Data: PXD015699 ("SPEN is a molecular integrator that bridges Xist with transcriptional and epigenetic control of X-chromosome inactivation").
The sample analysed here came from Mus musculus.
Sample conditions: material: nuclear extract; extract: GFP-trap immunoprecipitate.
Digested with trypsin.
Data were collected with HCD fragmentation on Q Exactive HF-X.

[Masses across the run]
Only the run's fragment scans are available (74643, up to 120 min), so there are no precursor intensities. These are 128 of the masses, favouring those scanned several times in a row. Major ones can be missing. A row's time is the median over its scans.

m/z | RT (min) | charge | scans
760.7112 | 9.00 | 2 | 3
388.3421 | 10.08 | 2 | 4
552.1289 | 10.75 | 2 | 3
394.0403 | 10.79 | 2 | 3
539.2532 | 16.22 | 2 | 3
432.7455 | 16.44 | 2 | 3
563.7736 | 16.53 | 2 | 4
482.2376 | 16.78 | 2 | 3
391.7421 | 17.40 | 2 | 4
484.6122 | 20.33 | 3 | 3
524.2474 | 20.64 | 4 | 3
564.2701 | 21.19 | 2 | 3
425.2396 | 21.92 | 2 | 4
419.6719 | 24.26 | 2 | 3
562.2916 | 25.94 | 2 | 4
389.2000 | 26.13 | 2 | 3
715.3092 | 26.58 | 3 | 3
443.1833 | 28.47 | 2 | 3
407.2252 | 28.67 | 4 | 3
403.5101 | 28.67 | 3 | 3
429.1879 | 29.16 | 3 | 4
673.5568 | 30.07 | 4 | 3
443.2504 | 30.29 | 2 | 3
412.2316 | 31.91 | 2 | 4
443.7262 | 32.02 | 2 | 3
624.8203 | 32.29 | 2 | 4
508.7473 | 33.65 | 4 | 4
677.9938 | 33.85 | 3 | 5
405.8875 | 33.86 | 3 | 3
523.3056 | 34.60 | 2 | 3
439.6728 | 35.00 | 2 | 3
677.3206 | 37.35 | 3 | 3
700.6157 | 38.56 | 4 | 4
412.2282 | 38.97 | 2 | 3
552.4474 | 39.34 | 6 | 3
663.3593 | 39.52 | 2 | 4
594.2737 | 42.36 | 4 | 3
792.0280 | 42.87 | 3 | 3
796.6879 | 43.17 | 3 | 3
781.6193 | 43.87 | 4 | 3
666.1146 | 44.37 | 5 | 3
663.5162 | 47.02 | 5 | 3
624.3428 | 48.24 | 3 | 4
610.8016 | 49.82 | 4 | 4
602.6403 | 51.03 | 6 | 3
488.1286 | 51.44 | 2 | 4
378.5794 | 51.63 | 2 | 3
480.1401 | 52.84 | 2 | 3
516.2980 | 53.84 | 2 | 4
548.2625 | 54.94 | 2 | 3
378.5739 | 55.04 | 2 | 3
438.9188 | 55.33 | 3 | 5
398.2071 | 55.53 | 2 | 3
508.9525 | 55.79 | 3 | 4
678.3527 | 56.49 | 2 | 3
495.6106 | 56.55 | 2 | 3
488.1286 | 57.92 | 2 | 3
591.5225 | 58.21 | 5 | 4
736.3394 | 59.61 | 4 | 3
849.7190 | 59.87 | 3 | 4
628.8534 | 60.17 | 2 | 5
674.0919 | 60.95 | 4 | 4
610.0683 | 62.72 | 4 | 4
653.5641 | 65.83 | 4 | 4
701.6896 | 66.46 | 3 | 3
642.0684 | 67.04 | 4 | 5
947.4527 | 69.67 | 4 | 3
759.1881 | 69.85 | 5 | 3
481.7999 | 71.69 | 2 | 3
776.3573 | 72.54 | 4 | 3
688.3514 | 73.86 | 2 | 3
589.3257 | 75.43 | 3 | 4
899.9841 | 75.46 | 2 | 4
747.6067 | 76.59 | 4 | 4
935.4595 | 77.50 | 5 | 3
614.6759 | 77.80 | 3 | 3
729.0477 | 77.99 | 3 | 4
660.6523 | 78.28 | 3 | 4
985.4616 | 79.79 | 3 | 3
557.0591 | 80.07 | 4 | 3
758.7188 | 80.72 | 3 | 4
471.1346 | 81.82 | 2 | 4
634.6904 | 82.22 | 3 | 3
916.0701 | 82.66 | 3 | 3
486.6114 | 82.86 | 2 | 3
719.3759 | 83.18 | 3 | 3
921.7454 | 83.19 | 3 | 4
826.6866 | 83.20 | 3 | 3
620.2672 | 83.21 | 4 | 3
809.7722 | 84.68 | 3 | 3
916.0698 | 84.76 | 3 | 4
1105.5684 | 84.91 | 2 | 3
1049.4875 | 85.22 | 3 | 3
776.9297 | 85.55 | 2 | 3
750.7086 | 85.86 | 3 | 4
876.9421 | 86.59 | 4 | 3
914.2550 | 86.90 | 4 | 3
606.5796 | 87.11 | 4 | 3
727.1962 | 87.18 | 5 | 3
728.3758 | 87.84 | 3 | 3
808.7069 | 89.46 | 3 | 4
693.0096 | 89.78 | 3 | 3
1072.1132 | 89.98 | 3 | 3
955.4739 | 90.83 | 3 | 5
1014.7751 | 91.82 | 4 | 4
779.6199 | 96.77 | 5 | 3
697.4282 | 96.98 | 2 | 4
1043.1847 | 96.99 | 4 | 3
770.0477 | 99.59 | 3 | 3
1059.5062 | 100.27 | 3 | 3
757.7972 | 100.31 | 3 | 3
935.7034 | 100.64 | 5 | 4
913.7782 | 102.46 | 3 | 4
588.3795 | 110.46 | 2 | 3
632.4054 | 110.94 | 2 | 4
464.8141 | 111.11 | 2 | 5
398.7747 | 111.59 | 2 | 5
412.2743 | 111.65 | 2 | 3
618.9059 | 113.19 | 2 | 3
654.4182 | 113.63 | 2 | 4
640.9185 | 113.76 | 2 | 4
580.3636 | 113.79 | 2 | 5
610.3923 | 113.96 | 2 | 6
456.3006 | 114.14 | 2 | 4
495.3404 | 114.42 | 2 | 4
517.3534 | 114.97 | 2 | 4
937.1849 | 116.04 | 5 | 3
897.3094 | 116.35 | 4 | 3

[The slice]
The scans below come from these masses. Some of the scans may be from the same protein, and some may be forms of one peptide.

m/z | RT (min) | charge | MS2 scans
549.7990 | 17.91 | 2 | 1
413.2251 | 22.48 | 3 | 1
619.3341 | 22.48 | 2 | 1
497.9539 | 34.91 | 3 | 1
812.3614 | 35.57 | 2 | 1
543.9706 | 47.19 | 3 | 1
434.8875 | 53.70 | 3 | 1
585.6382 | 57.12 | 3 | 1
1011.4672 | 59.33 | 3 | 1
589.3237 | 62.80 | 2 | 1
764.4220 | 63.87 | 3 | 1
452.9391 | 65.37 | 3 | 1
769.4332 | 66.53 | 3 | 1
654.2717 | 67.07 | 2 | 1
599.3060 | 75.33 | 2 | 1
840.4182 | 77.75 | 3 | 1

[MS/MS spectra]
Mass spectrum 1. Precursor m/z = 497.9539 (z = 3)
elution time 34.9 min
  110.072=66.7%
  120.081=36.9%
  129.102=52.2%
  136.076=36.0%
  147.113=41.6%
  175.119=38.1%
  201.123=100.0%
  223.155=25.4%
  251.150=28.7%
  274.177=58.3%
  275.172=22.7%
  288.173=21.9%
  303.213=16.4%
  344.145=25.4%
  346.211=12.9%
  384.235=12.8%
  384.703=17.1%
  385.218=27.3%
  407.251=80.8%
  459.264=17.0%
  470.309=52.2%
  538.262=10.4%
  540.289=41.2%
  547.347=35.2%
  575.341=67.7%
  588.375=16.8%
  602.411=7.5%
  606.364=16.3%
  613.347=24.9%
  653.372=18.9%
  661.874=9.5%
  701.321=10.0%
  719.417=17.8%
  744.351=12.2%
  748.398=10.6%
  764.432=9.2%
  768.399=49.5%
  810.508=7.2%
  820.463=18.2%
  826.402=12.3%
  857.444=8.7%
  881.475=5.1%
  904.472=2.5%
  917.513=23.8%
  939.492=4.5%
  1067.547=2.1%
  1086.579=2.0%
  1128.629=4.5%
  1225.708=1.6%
Explained peaks: 407.251: b3+, 575.341: b5+, 110.072: immonium H, 129.102: y1-H2O+, 147.113: y1+, 547.347: a5+, 917.513: y8+, 275.172: y2+, 288.173: b5++, 820.463: y7+, 719.417: y6+, 459.264: y8++, 588.375: y5+, 904.472: b8+, 1086.579: b10-H2O+
Peptide call: LRHPAPTMLSIQK
Confidence: secure, 99%
Runners-up: nothing close
Likely interfering peptide: DIDIHEVR, charge 2, m/z 498.76; its peaks: 175.119: y1+, 344.145: b3+, 540.289: y4+, 653.372: y5+, 768.399: y6+

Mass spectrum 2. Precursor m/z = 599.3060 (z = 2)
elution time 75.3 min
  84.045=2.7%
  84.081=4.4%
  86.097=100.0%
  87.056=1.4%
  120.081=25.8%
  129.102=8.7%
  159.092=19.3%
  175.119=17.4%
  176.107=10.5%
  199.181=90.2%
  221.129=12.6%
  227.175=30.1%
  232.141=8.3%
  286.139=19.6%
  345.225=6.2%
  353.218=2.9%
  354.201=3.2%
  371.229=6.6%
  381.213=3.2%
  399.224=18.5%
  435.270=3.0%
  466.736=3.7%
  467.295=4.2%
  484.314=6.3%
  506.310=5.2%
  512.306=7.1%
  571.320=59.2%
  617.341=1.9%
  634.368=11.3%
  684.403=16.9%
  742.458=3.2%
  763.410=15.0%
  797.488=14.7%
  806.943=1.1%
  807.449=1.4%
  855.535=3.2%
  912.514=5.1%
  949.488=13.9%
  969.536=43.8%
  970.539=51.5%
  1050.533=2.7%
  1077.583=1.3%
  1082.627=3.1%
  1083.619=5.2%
Explained peaks: 86.097: immonium L/I, 120.081: immonium F, 159.092: immonium W, 175.119: y1+, 763.410: y6+, 949.488: y7+, 221.129: a2+, 634.368: y5+, 506.310: y4+, 466.736: y7-NH3++, 435.270: y3+, 84.045: immonium E-H2O, 1050.533: y8+, 617.341: y5-NH3+
Peptide call: FTWEQAFLR
Confidence: secure, 99%
Runners-up: nothing close
Likely interfering peptide: LLGDLLPEAVR, charge 2, m/z 598.36; its peaks: 227.175: b2+, 345.225: y3+, 399.224: b4+, 512.306: b5+, 571.320: y5+, 684.403: y6+, 797.488: y7+, 912.514: y8+, 969.536: y9+, 1082.627: y10+

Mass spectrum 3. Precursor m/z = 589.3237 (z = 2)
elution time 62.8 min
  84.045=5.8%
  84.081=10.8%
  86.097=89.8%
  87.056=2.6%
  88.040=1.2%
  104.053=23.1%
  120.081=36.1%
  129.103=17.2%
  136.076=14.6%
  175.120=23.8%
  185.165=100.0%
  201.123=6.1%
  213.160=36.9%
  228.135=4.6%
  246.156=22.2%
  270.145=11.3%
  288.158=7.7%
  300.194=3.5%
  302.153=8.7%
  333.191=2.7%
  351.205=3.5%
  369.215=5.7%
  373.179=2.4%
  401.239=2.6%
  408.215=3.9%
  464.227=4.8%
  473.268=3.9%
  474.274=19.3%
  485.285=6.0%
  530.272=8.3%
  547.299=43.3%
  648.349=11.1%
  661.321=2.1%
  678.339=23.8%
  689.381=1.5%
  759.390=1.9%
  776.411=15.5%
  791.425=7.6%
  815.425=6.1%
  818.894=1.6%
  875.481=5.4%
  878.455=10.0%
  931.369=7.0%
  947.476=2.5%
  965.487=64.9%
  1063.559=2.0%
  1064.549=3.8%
Explained peaks: 185.165: a2+, 86.097: immonium L/I, 965.487: y8+, 547.299: y4+, 213.160: b2+, 120.081: immonium F, 678.339: y5+, 175.120: y1+, 104.053: immonium M, 270.145: int. SSL-H2O, 878.455: y7+, 530.272: y4-NH3+, 288.158: int. SSL, 791.425: y6+, 201.123: int. SL, 84.045: immonium Q-NH3, 369.215: b4-H2O+, 1064.549: y9+, 300.194: b3+, 947.476: y8-H2O+
Peptide call: LVSSLMPFQR
Confidence: secure, 99%
Runners-up: nothing close

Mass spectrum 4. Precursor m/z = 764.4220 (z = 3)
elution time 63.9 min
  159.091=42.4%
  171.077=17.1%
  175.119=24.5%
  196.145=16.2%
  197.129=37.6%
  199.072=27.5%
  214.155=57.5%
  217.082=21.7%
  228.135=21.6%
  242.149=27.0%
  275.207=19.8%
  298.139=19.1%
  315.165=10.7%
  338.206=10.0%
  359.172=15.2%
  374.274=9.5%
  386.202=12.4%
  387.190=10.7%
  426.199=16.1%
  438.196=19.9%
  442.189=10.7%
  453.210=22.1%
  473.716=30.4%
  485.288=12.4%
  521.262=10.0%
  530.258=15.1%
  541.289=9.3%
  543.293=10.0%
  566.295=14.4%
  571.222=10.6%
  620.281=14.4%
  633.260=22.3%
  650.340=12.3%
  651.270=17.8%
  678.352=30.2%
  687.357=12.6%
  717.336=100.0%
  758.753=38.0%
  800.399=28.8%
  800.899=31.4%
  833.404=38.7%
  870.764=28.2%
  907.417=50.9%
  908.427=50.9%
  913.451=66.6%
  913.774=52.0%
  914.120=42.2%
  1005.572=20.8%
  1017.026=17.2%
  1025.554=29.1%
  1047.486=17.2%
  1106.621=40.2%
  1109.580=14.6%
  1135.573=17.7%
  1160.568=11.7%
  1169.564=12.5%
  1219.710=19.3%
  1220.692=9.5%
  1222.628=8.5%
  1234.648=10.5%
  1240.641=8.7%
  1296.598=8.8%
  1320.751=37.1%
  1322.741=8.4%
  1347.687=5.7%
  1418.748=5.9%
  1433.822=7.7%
Explained peaks: 214.155: a2+, 159.091: immonium W, 1106.621: y9+, 758.753: precursor-NH3+++, 1320.751: y11+, 1025.554: y18++, 242.149: b2+, 1005.572: y8+, 275.207: y2+, 1219.710: y10+, 543.293: int. WKEV, 338.206: b3-NH3+, 374.274: y3+, 1433.822: y12+
Peptide call: QLLDETSAITLTSTWKEVKK
Confidence: probable, 90%
Runners-up: nothing close

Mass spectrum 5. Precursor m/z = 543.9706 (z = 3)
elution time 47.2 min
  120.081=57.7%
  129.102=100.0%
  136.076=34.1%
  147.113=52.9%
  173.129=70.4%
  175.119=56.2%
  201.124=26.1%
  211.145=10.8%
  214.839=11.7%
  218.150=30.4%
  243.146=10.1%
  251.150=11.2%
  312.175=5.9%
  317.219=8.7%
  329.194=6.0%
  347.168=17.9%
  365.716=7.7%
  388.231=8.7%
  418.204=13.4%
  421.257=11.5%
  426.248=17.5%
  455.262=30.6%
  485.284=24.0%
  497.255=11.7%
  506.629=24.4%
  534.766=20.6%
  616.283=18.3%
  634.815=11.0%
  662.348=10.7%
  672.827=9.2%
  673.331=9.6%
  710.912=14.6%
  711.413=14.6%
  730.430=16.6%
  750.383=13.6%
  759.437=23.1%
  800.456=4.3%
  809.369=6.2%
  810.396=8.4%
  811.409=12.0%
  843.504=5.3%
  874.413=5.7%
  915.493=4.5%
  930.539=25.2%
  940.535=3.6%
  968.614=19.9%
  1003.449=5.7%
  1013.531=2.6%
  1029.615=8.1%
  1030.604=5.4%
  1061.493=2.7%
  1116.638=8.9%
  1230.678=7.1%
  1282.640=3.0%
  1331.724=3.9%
Explained peaks: 129.102: y1-H2O+, 147.113: y1+, 136.076: immonium Y, 218.150: y2+, 201.124: y2-NH3+, 930.539: y8+, 730.430: y6+, 750.383: y14-NH3++, 1116.638: y10+, 317.219: y3+, 1029.615: y9+, 365.716: y6++, 1230.678: y11+, 843.504: y7+, 1331.724: y12+
Peptide call: IGQTNSVSIHYLVAK
Confidence: secure, 99%
Runners-up: nothing close

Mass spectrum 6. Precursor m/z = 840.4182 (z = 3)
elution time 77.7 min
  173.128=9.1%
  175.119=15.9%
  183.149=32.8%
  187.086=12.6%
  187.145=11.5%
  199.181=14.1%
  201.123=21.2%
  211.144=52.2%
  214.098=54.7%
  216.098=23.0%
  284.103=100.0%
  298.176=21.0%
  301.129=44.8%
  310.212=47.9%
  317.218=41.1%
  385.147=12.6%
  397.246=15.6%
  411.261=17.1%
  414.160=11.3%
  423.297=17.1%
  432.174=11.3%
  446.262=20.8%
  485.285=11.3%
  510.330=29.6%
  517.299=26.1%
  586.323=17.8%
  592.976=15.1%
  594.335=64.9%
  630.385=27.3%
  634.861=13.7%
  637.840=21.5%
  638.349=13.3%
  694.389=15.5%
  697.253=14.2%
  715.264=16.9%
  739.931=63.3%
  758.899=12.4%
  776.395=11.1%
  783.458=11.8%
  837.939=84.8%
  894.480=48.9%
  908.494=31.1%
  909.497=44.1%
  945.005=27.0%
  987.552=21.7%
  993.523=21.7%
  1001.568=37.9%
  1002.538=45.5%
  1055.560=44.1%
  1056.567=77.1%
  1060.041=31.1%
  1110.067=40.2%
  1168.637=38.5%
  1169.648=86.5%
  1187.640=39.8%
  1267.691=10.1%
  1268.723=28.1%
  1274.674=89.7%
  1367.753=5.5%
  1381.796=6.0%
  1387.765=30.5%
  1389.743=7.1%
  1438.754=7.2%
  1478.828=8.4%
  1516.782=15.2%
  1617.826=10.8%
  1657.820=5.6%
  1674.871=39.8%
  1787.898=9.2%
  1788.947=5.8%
Explained peaks: 284.103: b2-NH3+, 1274.674: y11+, 1169.648: y10-H2O+, 837.939: y15++, 594.335: y10++, 894.480: y16++, 301.129: b2+, 317.218: y3+, 1110.067: y20++, 1674.871: y15+, 1187.640: y10+, 1001.568: y9+, 1387.765: y12+, 630.385: y6+, 945.005: y17++, 517.299: y5+, 216.098: int. NT, 993.523: y18-NH3++, 637.840: y11++, 446.262: y4+, 715.264: b6-NH3+, 694.389: y12++, 1516.782: y13+, 385.147: b3-NH3+, 758.899: y13++, 432.174: int. TDNT, 1617.826: y14+, 1657.820: y15-NH3+
Peptide call: WNTDNTLGTEISWENKLAEGLK
Confidence: secure, 99%
Runners-up: nothing close
Likely interfering peptide: ISPLVLFSNLPVNHK, charge 2, m/z 839.49; its peaks: 201.123: b2+, 298.176: b3+, 411.261: b4+, 510.330: b5+, 908.494: y8+, 1055.560: y9+

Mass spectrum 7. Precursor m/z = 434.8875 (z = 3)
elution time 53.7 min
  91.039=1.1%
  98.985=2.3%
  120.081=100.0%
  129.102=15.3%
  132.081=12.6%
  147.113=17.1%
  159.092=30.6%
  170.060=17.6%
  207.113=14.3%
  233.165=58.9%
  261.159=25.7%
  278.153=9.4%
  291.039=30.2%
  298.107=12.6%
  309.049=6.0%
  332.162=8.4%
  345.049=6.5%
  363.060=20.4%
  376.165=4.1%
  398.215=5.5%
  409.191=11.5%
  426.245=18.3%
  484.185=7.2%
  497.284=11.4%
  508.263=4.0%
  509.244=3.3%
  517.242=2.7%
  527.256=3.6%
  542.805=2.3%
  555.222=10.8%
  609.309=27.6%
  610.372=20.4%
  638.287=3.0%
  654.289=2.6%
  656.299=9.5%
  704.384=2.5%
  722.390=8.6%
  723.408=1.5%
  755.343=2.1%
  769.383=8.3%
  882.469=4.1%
Explained peaks: 120.081: immonium F, 159.092: immonium W, 261.159: y2+, 147.113: y1+, 129.102: y1-H2O+, 656.299: y5+, 769.383: y6+, 398.215: y3+, 882.469: y7+, 527.256: y4+, 509.244: y4-H2O+, 638.287: y5-H2O+
Peptide call: WSFLLEEHNK
Confidence: secure, 99%
Runners-up: nothing close

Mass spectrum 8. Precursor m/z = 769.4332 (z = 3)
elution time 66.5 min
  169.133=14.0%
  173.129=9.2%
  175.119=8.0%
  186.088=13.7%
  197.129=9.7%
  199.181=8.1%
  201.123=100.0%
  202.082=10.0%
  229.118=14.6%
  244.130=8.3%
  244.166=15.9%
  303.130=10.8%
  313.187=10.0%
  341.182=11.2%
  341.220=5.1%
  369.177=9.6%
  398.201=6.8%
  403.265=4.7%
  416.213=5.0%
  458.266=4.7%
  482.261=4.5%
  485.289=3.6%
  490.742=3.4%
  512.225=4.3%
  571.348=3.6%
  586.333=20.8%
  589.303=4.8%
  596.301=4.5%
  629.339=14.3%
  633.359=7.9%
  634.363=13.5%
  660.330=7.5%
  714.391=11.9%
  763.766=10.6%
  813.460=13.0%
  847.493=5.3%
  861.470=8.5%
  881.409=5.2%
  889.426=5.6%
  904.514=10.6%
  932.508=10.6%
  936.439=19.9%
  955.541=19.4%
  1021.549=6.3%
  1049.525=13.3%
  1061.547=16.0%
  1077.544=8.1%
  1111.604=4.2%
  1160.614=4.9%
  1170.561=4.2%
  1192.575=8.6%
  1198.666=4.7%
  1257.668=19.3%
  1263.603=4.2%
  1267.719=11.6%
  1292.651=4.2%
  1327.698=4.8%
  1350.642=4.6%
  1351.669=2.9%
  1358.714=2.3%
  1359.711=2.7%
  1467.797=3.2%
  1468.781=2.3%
Explained peaks: 955.541: y9+, 186.088: b2+, 634.363: y12++, 1267.719: y12+, 904.514: y17++, 763.766: precursor-NH3+++, 369.177: b4-NH3+, 847.493: y16++, 482.261: b5-NH3+, 596.301: b6-NH3+, 1467.797: y14+
Peptide call: QGSLLNLLAEPSKPVGHASIFK
Confidence: probable, 90%
Runners-up: nothing close
Likely interfering peptide: GMSADYEDVLDVPK, charge 2, m/z 769.86; its peaks: 244.166: y2+, 571.348: y5+, 1077.544: y9+, 1192.575: y10+, 1350.642: y12+

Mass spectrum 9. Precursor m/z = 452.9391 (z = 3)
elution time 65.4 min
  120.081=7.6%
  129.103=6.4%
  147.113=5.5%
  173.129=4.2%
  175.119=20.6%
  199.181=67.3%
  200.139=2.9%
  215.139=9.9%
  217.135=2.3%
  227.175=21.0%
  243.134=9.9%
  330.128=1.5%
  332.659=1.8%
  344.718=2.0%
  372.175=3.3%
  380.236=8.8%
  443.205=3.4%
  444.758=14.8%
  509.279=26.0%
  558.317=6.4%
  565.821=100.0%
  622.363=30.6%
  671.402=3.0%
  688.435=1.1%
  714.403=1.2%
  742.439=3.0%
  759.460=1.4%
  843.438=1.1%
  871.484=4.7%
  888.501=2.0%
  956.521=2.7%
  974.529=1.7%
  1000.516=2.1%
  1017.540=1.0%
Explained peaks: 565.821: y9++, 199.181: a2+, 622.363: y10++, 509.279: y8++, 227.175: b2+, 175.119: y1+, 444.758: y7++, 243.134: int. LE, 215.139: int. LE-CO, 380.236: y6++, 558.317: y4-NH3+, 871.484: y7-NH3+, 372.175: int. LEE, 671.402: y5-NH3+, 742.439: y6-NH3+, 1000.516: y8-NH3+, 888.501: y7+, 344.718: y5++, 330.128: int. EEA, 759.460: y6+, 688.435: y5+
Peptide call: LLLEEAIMLRR
Confidence: secure, 99%
Runners-up: nothing close

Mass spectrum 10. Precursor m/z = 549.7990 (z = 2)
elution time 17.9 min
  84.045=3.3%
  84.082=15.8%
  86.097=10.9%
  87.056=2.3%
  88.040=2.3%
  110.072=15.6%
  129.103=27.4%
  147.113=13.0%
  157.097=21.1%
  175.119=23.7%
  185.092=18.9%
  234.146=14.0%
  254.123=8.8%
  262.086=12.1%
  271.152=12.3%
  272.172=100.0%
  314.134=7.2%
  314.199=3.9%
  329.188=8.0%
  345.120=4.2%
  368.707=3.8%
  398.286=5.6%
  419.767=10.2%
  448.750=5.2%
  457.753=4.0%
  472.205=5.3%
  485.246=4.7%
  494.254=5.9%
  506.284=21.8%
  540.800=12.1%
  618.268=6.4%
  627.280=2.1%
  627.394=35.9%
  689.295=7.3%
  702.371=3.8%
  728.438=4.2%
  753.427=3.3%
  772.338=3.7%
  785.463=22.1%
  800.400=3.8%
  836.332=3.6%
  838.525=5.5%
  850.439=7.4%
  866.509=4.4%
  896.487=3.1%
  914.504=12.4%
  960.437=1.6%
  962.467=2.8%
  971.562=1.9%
Explained peaks: 627.394: y5+, 175.119: y1+, 785.463: y7+, 506.284: y9++, 157.097: a2+, 185.092: b2+, 84.082: immonium K-NH3, 914.504: y8+, 314.134: b3+, 472.205: b5+, 448.750: y8-H2O++, 728.438: y6+, 457.753: y8++, 314.199: y5++, 84.045: immonium E-H2O, 896.487: y8-H2O+
Peptide call: SPEGTPQKVR
Confidence: secure, 99%
Runners-up: nothing close

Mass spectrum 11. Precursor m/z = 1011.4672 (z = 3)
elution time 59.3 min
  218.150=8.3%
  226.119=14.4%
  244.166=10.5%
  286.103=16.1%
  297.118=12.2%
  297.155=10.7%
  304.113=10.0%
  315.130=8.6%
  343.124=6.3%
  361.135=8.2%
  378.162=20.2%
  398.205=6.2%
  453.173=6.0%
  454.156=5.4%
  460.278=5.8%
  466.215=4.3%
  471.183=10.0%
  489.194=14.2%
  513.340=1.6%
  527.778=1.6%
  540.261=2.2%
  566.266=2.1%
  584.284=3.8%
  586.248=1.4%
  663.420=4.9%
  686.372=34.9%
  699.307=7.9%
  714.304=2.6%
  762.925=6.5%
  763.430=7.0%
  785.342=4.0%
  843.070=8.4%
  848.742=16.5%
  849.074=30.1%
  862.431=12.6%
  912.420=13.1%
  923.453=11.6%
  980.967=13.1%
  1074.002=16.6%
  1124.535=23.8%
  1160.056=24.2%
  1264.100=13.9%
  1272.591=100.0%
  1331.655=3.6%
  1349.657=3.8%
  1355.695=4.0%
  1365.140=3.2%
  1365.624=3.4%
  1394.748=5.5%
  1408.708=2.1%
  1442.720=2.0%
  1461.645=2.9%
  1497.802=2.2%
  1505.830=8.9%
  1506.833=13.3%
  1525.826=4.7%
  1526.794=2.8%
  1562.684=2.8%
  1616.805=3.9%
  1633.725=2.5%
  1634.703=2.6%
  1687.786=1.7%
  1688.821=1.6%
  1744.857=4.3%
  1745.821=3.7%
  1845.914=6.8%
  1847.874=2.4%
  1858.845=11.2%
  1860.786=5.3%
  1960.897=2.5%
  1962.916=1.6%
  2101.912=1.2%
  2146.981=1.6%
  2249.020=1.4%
Explained peaks: 1272.591: y24++, 686.372: y6+, 1160.056: y22++, 1124.535: y21++, 1074.002: y20++, 286.103: b3-H2O+, 226.119: int. QP, 489.194: b5+, 1264.100: y24-NH3++, 980.967: y19++, 297.118: int. EGQ-H2O, 923.453: y18++, 297.155: int. PQA, 471.183: b5-H2O+, 304.113: b3+, 315.130: int. EGQ, 218.150: y2+, 361.135: b4+, 699.307: int. PQATWD, 1845.914: y18+, 343.124: b4-H2O+, 398.205: int. PQAT, 460.278: y4+, 1744.857: y17+, 1355.695: y12+, 785.342: b8+, 1616.805: y15+, 584.284: int. PQATW, 1365.140: y26++, 714.304: b7+, 1960.897: y19+, 1442.720: y13+, 527.778: y9++, 2146.981: y20+, 586.248: b6+
Peptide call: SSEGQPQATWDTGASSSGPFPRDPELEAK
Confidence: secure, 99%
Runners-up: nothing close

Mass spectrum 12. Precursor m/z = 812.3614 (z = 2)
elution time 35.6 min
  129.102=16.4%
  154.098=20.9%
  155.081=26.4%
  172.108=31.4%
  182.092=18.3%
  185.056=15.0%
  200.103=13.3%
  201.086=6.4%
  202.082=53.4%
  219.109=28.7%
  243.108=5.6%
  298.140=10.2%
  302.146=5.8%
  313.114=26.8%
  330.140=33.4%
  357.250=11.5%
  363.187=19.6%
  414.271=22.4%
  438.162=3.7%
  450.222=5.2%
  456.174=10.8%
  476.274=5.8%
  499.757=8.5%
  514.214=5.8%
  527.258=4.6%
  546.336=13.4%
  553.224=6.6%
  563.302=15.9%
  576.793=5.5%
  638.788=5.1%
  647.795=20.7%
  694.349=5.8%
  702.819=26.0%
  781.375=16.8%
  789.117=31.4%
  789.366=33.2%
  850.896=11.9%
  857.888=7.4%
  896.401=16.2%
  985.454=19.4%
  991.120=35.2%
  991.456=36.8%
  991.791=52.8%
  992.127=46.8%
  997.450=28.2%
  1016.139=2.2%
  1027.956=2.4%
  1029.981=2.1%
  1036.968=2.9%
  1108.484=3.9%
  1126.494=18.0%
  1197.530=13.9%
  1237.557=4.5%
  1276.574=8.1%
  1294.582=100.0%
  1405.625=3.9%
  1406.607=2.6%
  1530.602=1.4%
Explained peaks: 1294.582: y12+, 202.082: b2+, 330.140: b3+, 997.450: y9+, 313.114: b3-NH3+, 702.819: y13-H2O++, 647.795: y12++, 363.187: y3+, 1126.494: y10+, 781.375: y7+, 129.102: y1-H2O+, 896.401: y8+, 563.302: y5+, 185.056: b2-NH3+, 1197.530: y11+, 298.140: int. PAE, 1276.574: y12-H2O+, 201.086: int. AE, 476.274: y4+, 694.349: y6+, 302.146: a3+, 514.214: int. PAETD, 243.108: int. NQ, 638.788: y12-H2O++, 1108.484: y10-H2O+, 1405.625: y13-NH3+
Peptide call: SNQPAETDSMSLSEK
Confidence: secure, 99%
Runners-up: nothing close

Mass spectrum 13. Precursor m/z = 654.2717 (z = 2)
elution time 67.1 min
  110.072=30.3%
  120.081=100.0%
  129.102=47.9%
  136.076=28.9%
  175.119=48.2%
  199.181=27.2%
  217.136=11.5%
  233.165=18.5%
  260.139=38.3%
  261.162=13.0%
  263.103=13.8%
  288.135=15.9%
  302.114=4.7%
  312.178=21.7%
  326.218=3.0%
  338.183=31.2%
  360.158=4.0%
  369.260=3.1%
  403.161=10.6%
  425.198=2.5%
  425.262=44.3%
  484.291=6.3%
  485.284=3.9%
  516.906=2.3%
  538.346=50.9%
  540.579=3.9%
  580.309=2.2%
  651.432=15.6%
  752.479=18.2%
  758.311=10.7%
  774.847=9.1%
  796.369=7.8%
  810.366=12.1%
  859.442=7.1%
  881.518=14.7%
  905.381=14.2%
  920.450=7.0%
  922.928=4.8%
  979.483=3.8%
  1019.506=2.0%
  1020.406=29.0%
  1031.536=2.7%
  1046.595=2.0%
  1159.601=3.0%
Explained peaks: 120.081: immonium F, 175.119: y1+, 260.139: a2+, 338.183: y2+, 1020.406: y8+, 136.076: immonium Y, 288.135: b2+, 905.381: y7+, 263.103: int. DF, 758.311: y6+, 403.161: b3+, 302.114: int. WD
Peptide call: TWDFSMSDYR
Confidence: secure, 99%
Runners-up: nothing close

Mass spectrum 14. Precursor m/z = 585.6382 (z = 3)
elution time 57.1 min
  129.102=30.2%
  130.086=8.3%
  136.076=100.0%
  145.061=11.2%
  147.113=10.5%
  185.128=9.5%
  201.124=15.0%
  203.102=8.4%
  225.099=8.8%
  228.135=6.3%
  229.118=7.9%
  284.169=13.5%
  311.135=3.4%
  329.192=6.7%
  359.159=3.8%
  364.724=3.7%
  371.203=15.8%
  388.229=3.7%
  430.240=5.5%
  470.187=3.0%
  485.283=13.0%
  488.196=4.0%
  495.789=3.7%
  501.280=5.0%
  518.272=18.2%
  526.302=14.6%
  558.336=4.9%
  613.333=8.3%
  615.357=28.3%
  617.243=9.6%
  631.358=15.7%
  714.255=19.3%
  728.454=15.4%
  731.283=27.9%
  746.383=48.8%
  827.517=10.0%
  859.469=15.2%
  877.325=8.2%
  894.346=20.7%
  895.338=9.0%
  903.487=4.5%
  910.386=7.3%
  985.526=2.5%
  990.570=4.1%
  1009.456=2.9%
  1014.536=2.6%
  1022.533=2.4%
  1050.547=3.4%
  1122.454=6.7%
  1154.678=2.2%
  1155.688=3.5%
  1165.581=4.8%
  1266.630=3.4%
Explained peaks: 136.076: immonium Y, 615.357: y6+, 827.517: y8+, 910.386: b8-H2O+, 228.135: int. LGG, 558.336: y5+, 990.570: y9+, 364.724: y7++, 495.789: y9++, 1009.456: b9-H2O+
Peptide call: QSISDSFYVLGGKTPR
Confidence: probable, 85%
Runners-up: nothing close
Likely interfering peptide: KDDEENYLDLFSHK, charge 3, m/z 584.94; its peaks: 147.113: y1+, 284.169: y2+, 359.159: b3+, 371.203: y3+, 488.196: b4+, 518.272: y4+, 617.243: b5+, 631.358: y5+, 731.283: b6+, 746.383: y6+, 859.469: y7+, 894.346: b7+, 1022.533: y8+, 1122.454: b9+

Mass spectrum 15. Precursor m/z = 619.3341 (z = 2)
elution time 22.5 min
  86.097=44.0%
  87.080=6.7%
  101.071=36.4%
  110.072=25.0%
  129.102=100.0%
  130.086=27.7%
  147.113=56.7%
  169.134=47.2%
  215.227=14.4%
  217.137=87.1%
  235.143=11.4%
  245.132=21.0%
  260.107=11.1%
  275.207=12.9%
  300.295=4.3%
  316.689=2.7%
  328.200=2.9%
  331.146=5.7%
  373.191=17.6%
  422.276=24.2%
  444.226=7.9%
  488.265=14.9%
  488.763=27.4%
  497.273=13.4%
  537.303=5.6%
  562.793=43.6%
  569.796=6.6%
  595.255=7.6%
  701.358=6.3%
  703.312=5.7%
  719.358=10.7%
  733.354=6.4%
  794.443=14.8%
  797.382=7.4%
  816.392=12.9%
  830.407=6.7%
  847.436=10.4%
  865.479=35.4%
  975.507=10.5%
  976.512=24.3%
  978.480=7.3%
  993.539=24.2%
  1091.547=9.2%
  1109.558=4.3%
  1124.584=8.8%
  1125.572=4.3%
Explained peaks: 129.102: y1-H2O+, 217.137: a2+, 147.113: y1+, 86.097: immonium L/I, 562.793: y9++, 101.071: immonium Q, 865.479: y7+, 130.086: y1-NH3+, 488.763: y8-NH3++, 976.512: y8-NH3+, 422.276: y3+, 993.539: y8+, 245.132: b2+, 373.191: b3+, 488.265: y8-H2O++, 794.443: y6+, 497.273: y8++, 275.207: y2+, 816.392: b7+, 260.107: int. MQ, 1091.547: b9+, 1124.584: y9+, 444.226: b4+, 701.358: b6+, 331.146: int. MQA, 537.303: y4+, 328.200: int. QAK
Peptide call: IMQAKEDFKK
Confidence: secure, 99%
Runners-up: nothing close

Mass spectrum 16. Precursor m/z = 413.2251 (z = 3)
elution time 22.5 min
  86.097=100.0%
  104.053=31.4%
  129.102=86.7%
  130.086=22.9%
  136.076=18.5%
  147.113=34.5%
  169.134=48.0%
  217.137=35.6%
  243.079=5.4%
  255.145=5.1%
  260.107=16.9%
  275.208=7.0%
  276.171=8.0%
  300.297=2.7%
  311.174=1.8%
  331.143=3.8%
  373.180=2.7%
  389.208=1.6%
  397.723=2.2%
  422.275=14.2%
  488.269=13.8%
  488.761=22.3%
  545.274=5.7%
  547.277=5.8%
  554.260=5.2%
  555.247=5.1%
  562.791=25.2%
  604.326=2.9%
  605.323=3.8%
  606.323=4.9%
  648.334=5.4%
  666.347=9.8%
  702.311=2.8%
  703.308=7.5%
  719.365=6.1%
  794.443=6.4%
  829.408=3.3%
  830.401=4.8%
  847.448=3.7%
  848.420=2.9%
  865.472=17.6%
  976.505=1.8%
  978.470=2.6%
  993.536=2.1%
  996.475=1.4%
The same neutral mass as scan 15, at another charge and at about the same time. The peaks in common include scan 15's y1+, y2+, y3+, y6+, y7+, y8+ and y9++.
Explained peaks: 86.097: immonium L/I, 129.102: y1-H2O+, 217.137: a2+, 147.113: y1+, 104.053: immonium M, 562.791: y9++, 130.086: y1-NH3+, 488.761: y8-NH3++, 865.472: y7+, 260.107: int. MQ, 422.275: y3+, 488.269: y8-H2O++, 666.347: y5+, 276.171: int. FK, 275.208: y2+, 794.443: y6+, 648.334: y5-H2O+, 331.143: int. MQA, 397.723: y6++, 993.536: y8+, 976.505: y8-NH3+, 389.208: y6-NH3++
Peptide call: IMQAKEDFKK
Confidence: secure, 99%
Runners-up: nothing close

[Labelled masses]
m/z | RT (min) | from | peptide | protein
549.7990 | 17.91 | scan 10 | SPEGTPQKVR | Zc3hc1
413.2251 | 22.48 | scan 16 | IMQAKEDFKK | Tcerg1
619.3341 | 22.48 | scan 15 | IMQAKEDFKK | Tcerg1
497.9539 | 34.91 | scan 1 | LRHPAPTMLSIQK | Tcerg1
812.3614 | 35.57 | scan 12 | SNQPAETDSMSLSEK | Zc3hc1
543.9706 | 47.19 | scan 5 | IGQTNSVSIHYLVAK | Smarcal1
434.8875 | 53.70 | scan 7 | WSFLLEEHNK | Smarcal1
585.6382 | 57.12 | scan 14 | QSISDSFYVLGGKTPR | Smarcal1
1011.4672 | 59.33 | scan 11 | SSEGQPQATWDTGASSSGPFPRDPELEAK | Smarcal1
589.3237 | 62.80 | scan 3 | LVSSLMPFQR | Smarcal1
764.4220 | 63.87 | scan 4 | QLLDETSAITLTSTWKEVKK | Tcerg1
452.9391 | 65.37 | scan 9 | LLLEEAIMLRR | Smarcal1
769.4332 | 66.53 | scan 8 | QGSLLNLLAEPSKPVGHASIFK | Smarcal1
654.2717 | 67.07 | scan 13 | TWDFSMSDYR | Smarcal1
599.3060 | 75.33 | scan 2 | FTWEQAFLR | Smarcal1
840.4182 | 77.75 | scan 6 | WNTDNTLGTEISWENKLAEGLK | Vdac3

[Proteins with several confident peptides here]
- Scans 1, 4, 15 and 16: 3 peptides of Transcription elongation regulator 1 (Tcerg1, Q8CGF7). These scans cover residues 589-601, 727-736 and 965-984 of its 1100 residues.
- Scans 2, 3, 5, 7, 8, 9, 11, 13 and 14: 9 peptides of SWI/SNF-related matrix-associated actin-dependent regulator of chromatin subfamily A-like protein 1 (Smarcal1, Q8BJL0). These scans cover residues 49-70, 132-160, 169-184, 242-251, 331-340, 391-400, 450-458, 594-604 and 779-793 of its 910 residues.
- Scans 10 and 12: 2 peptides of Zinc finger C3HC-type protein 1 (Zc3hc1, Q80YV2). These scans cover residues 24-33 and 470-484 of its 501 residues.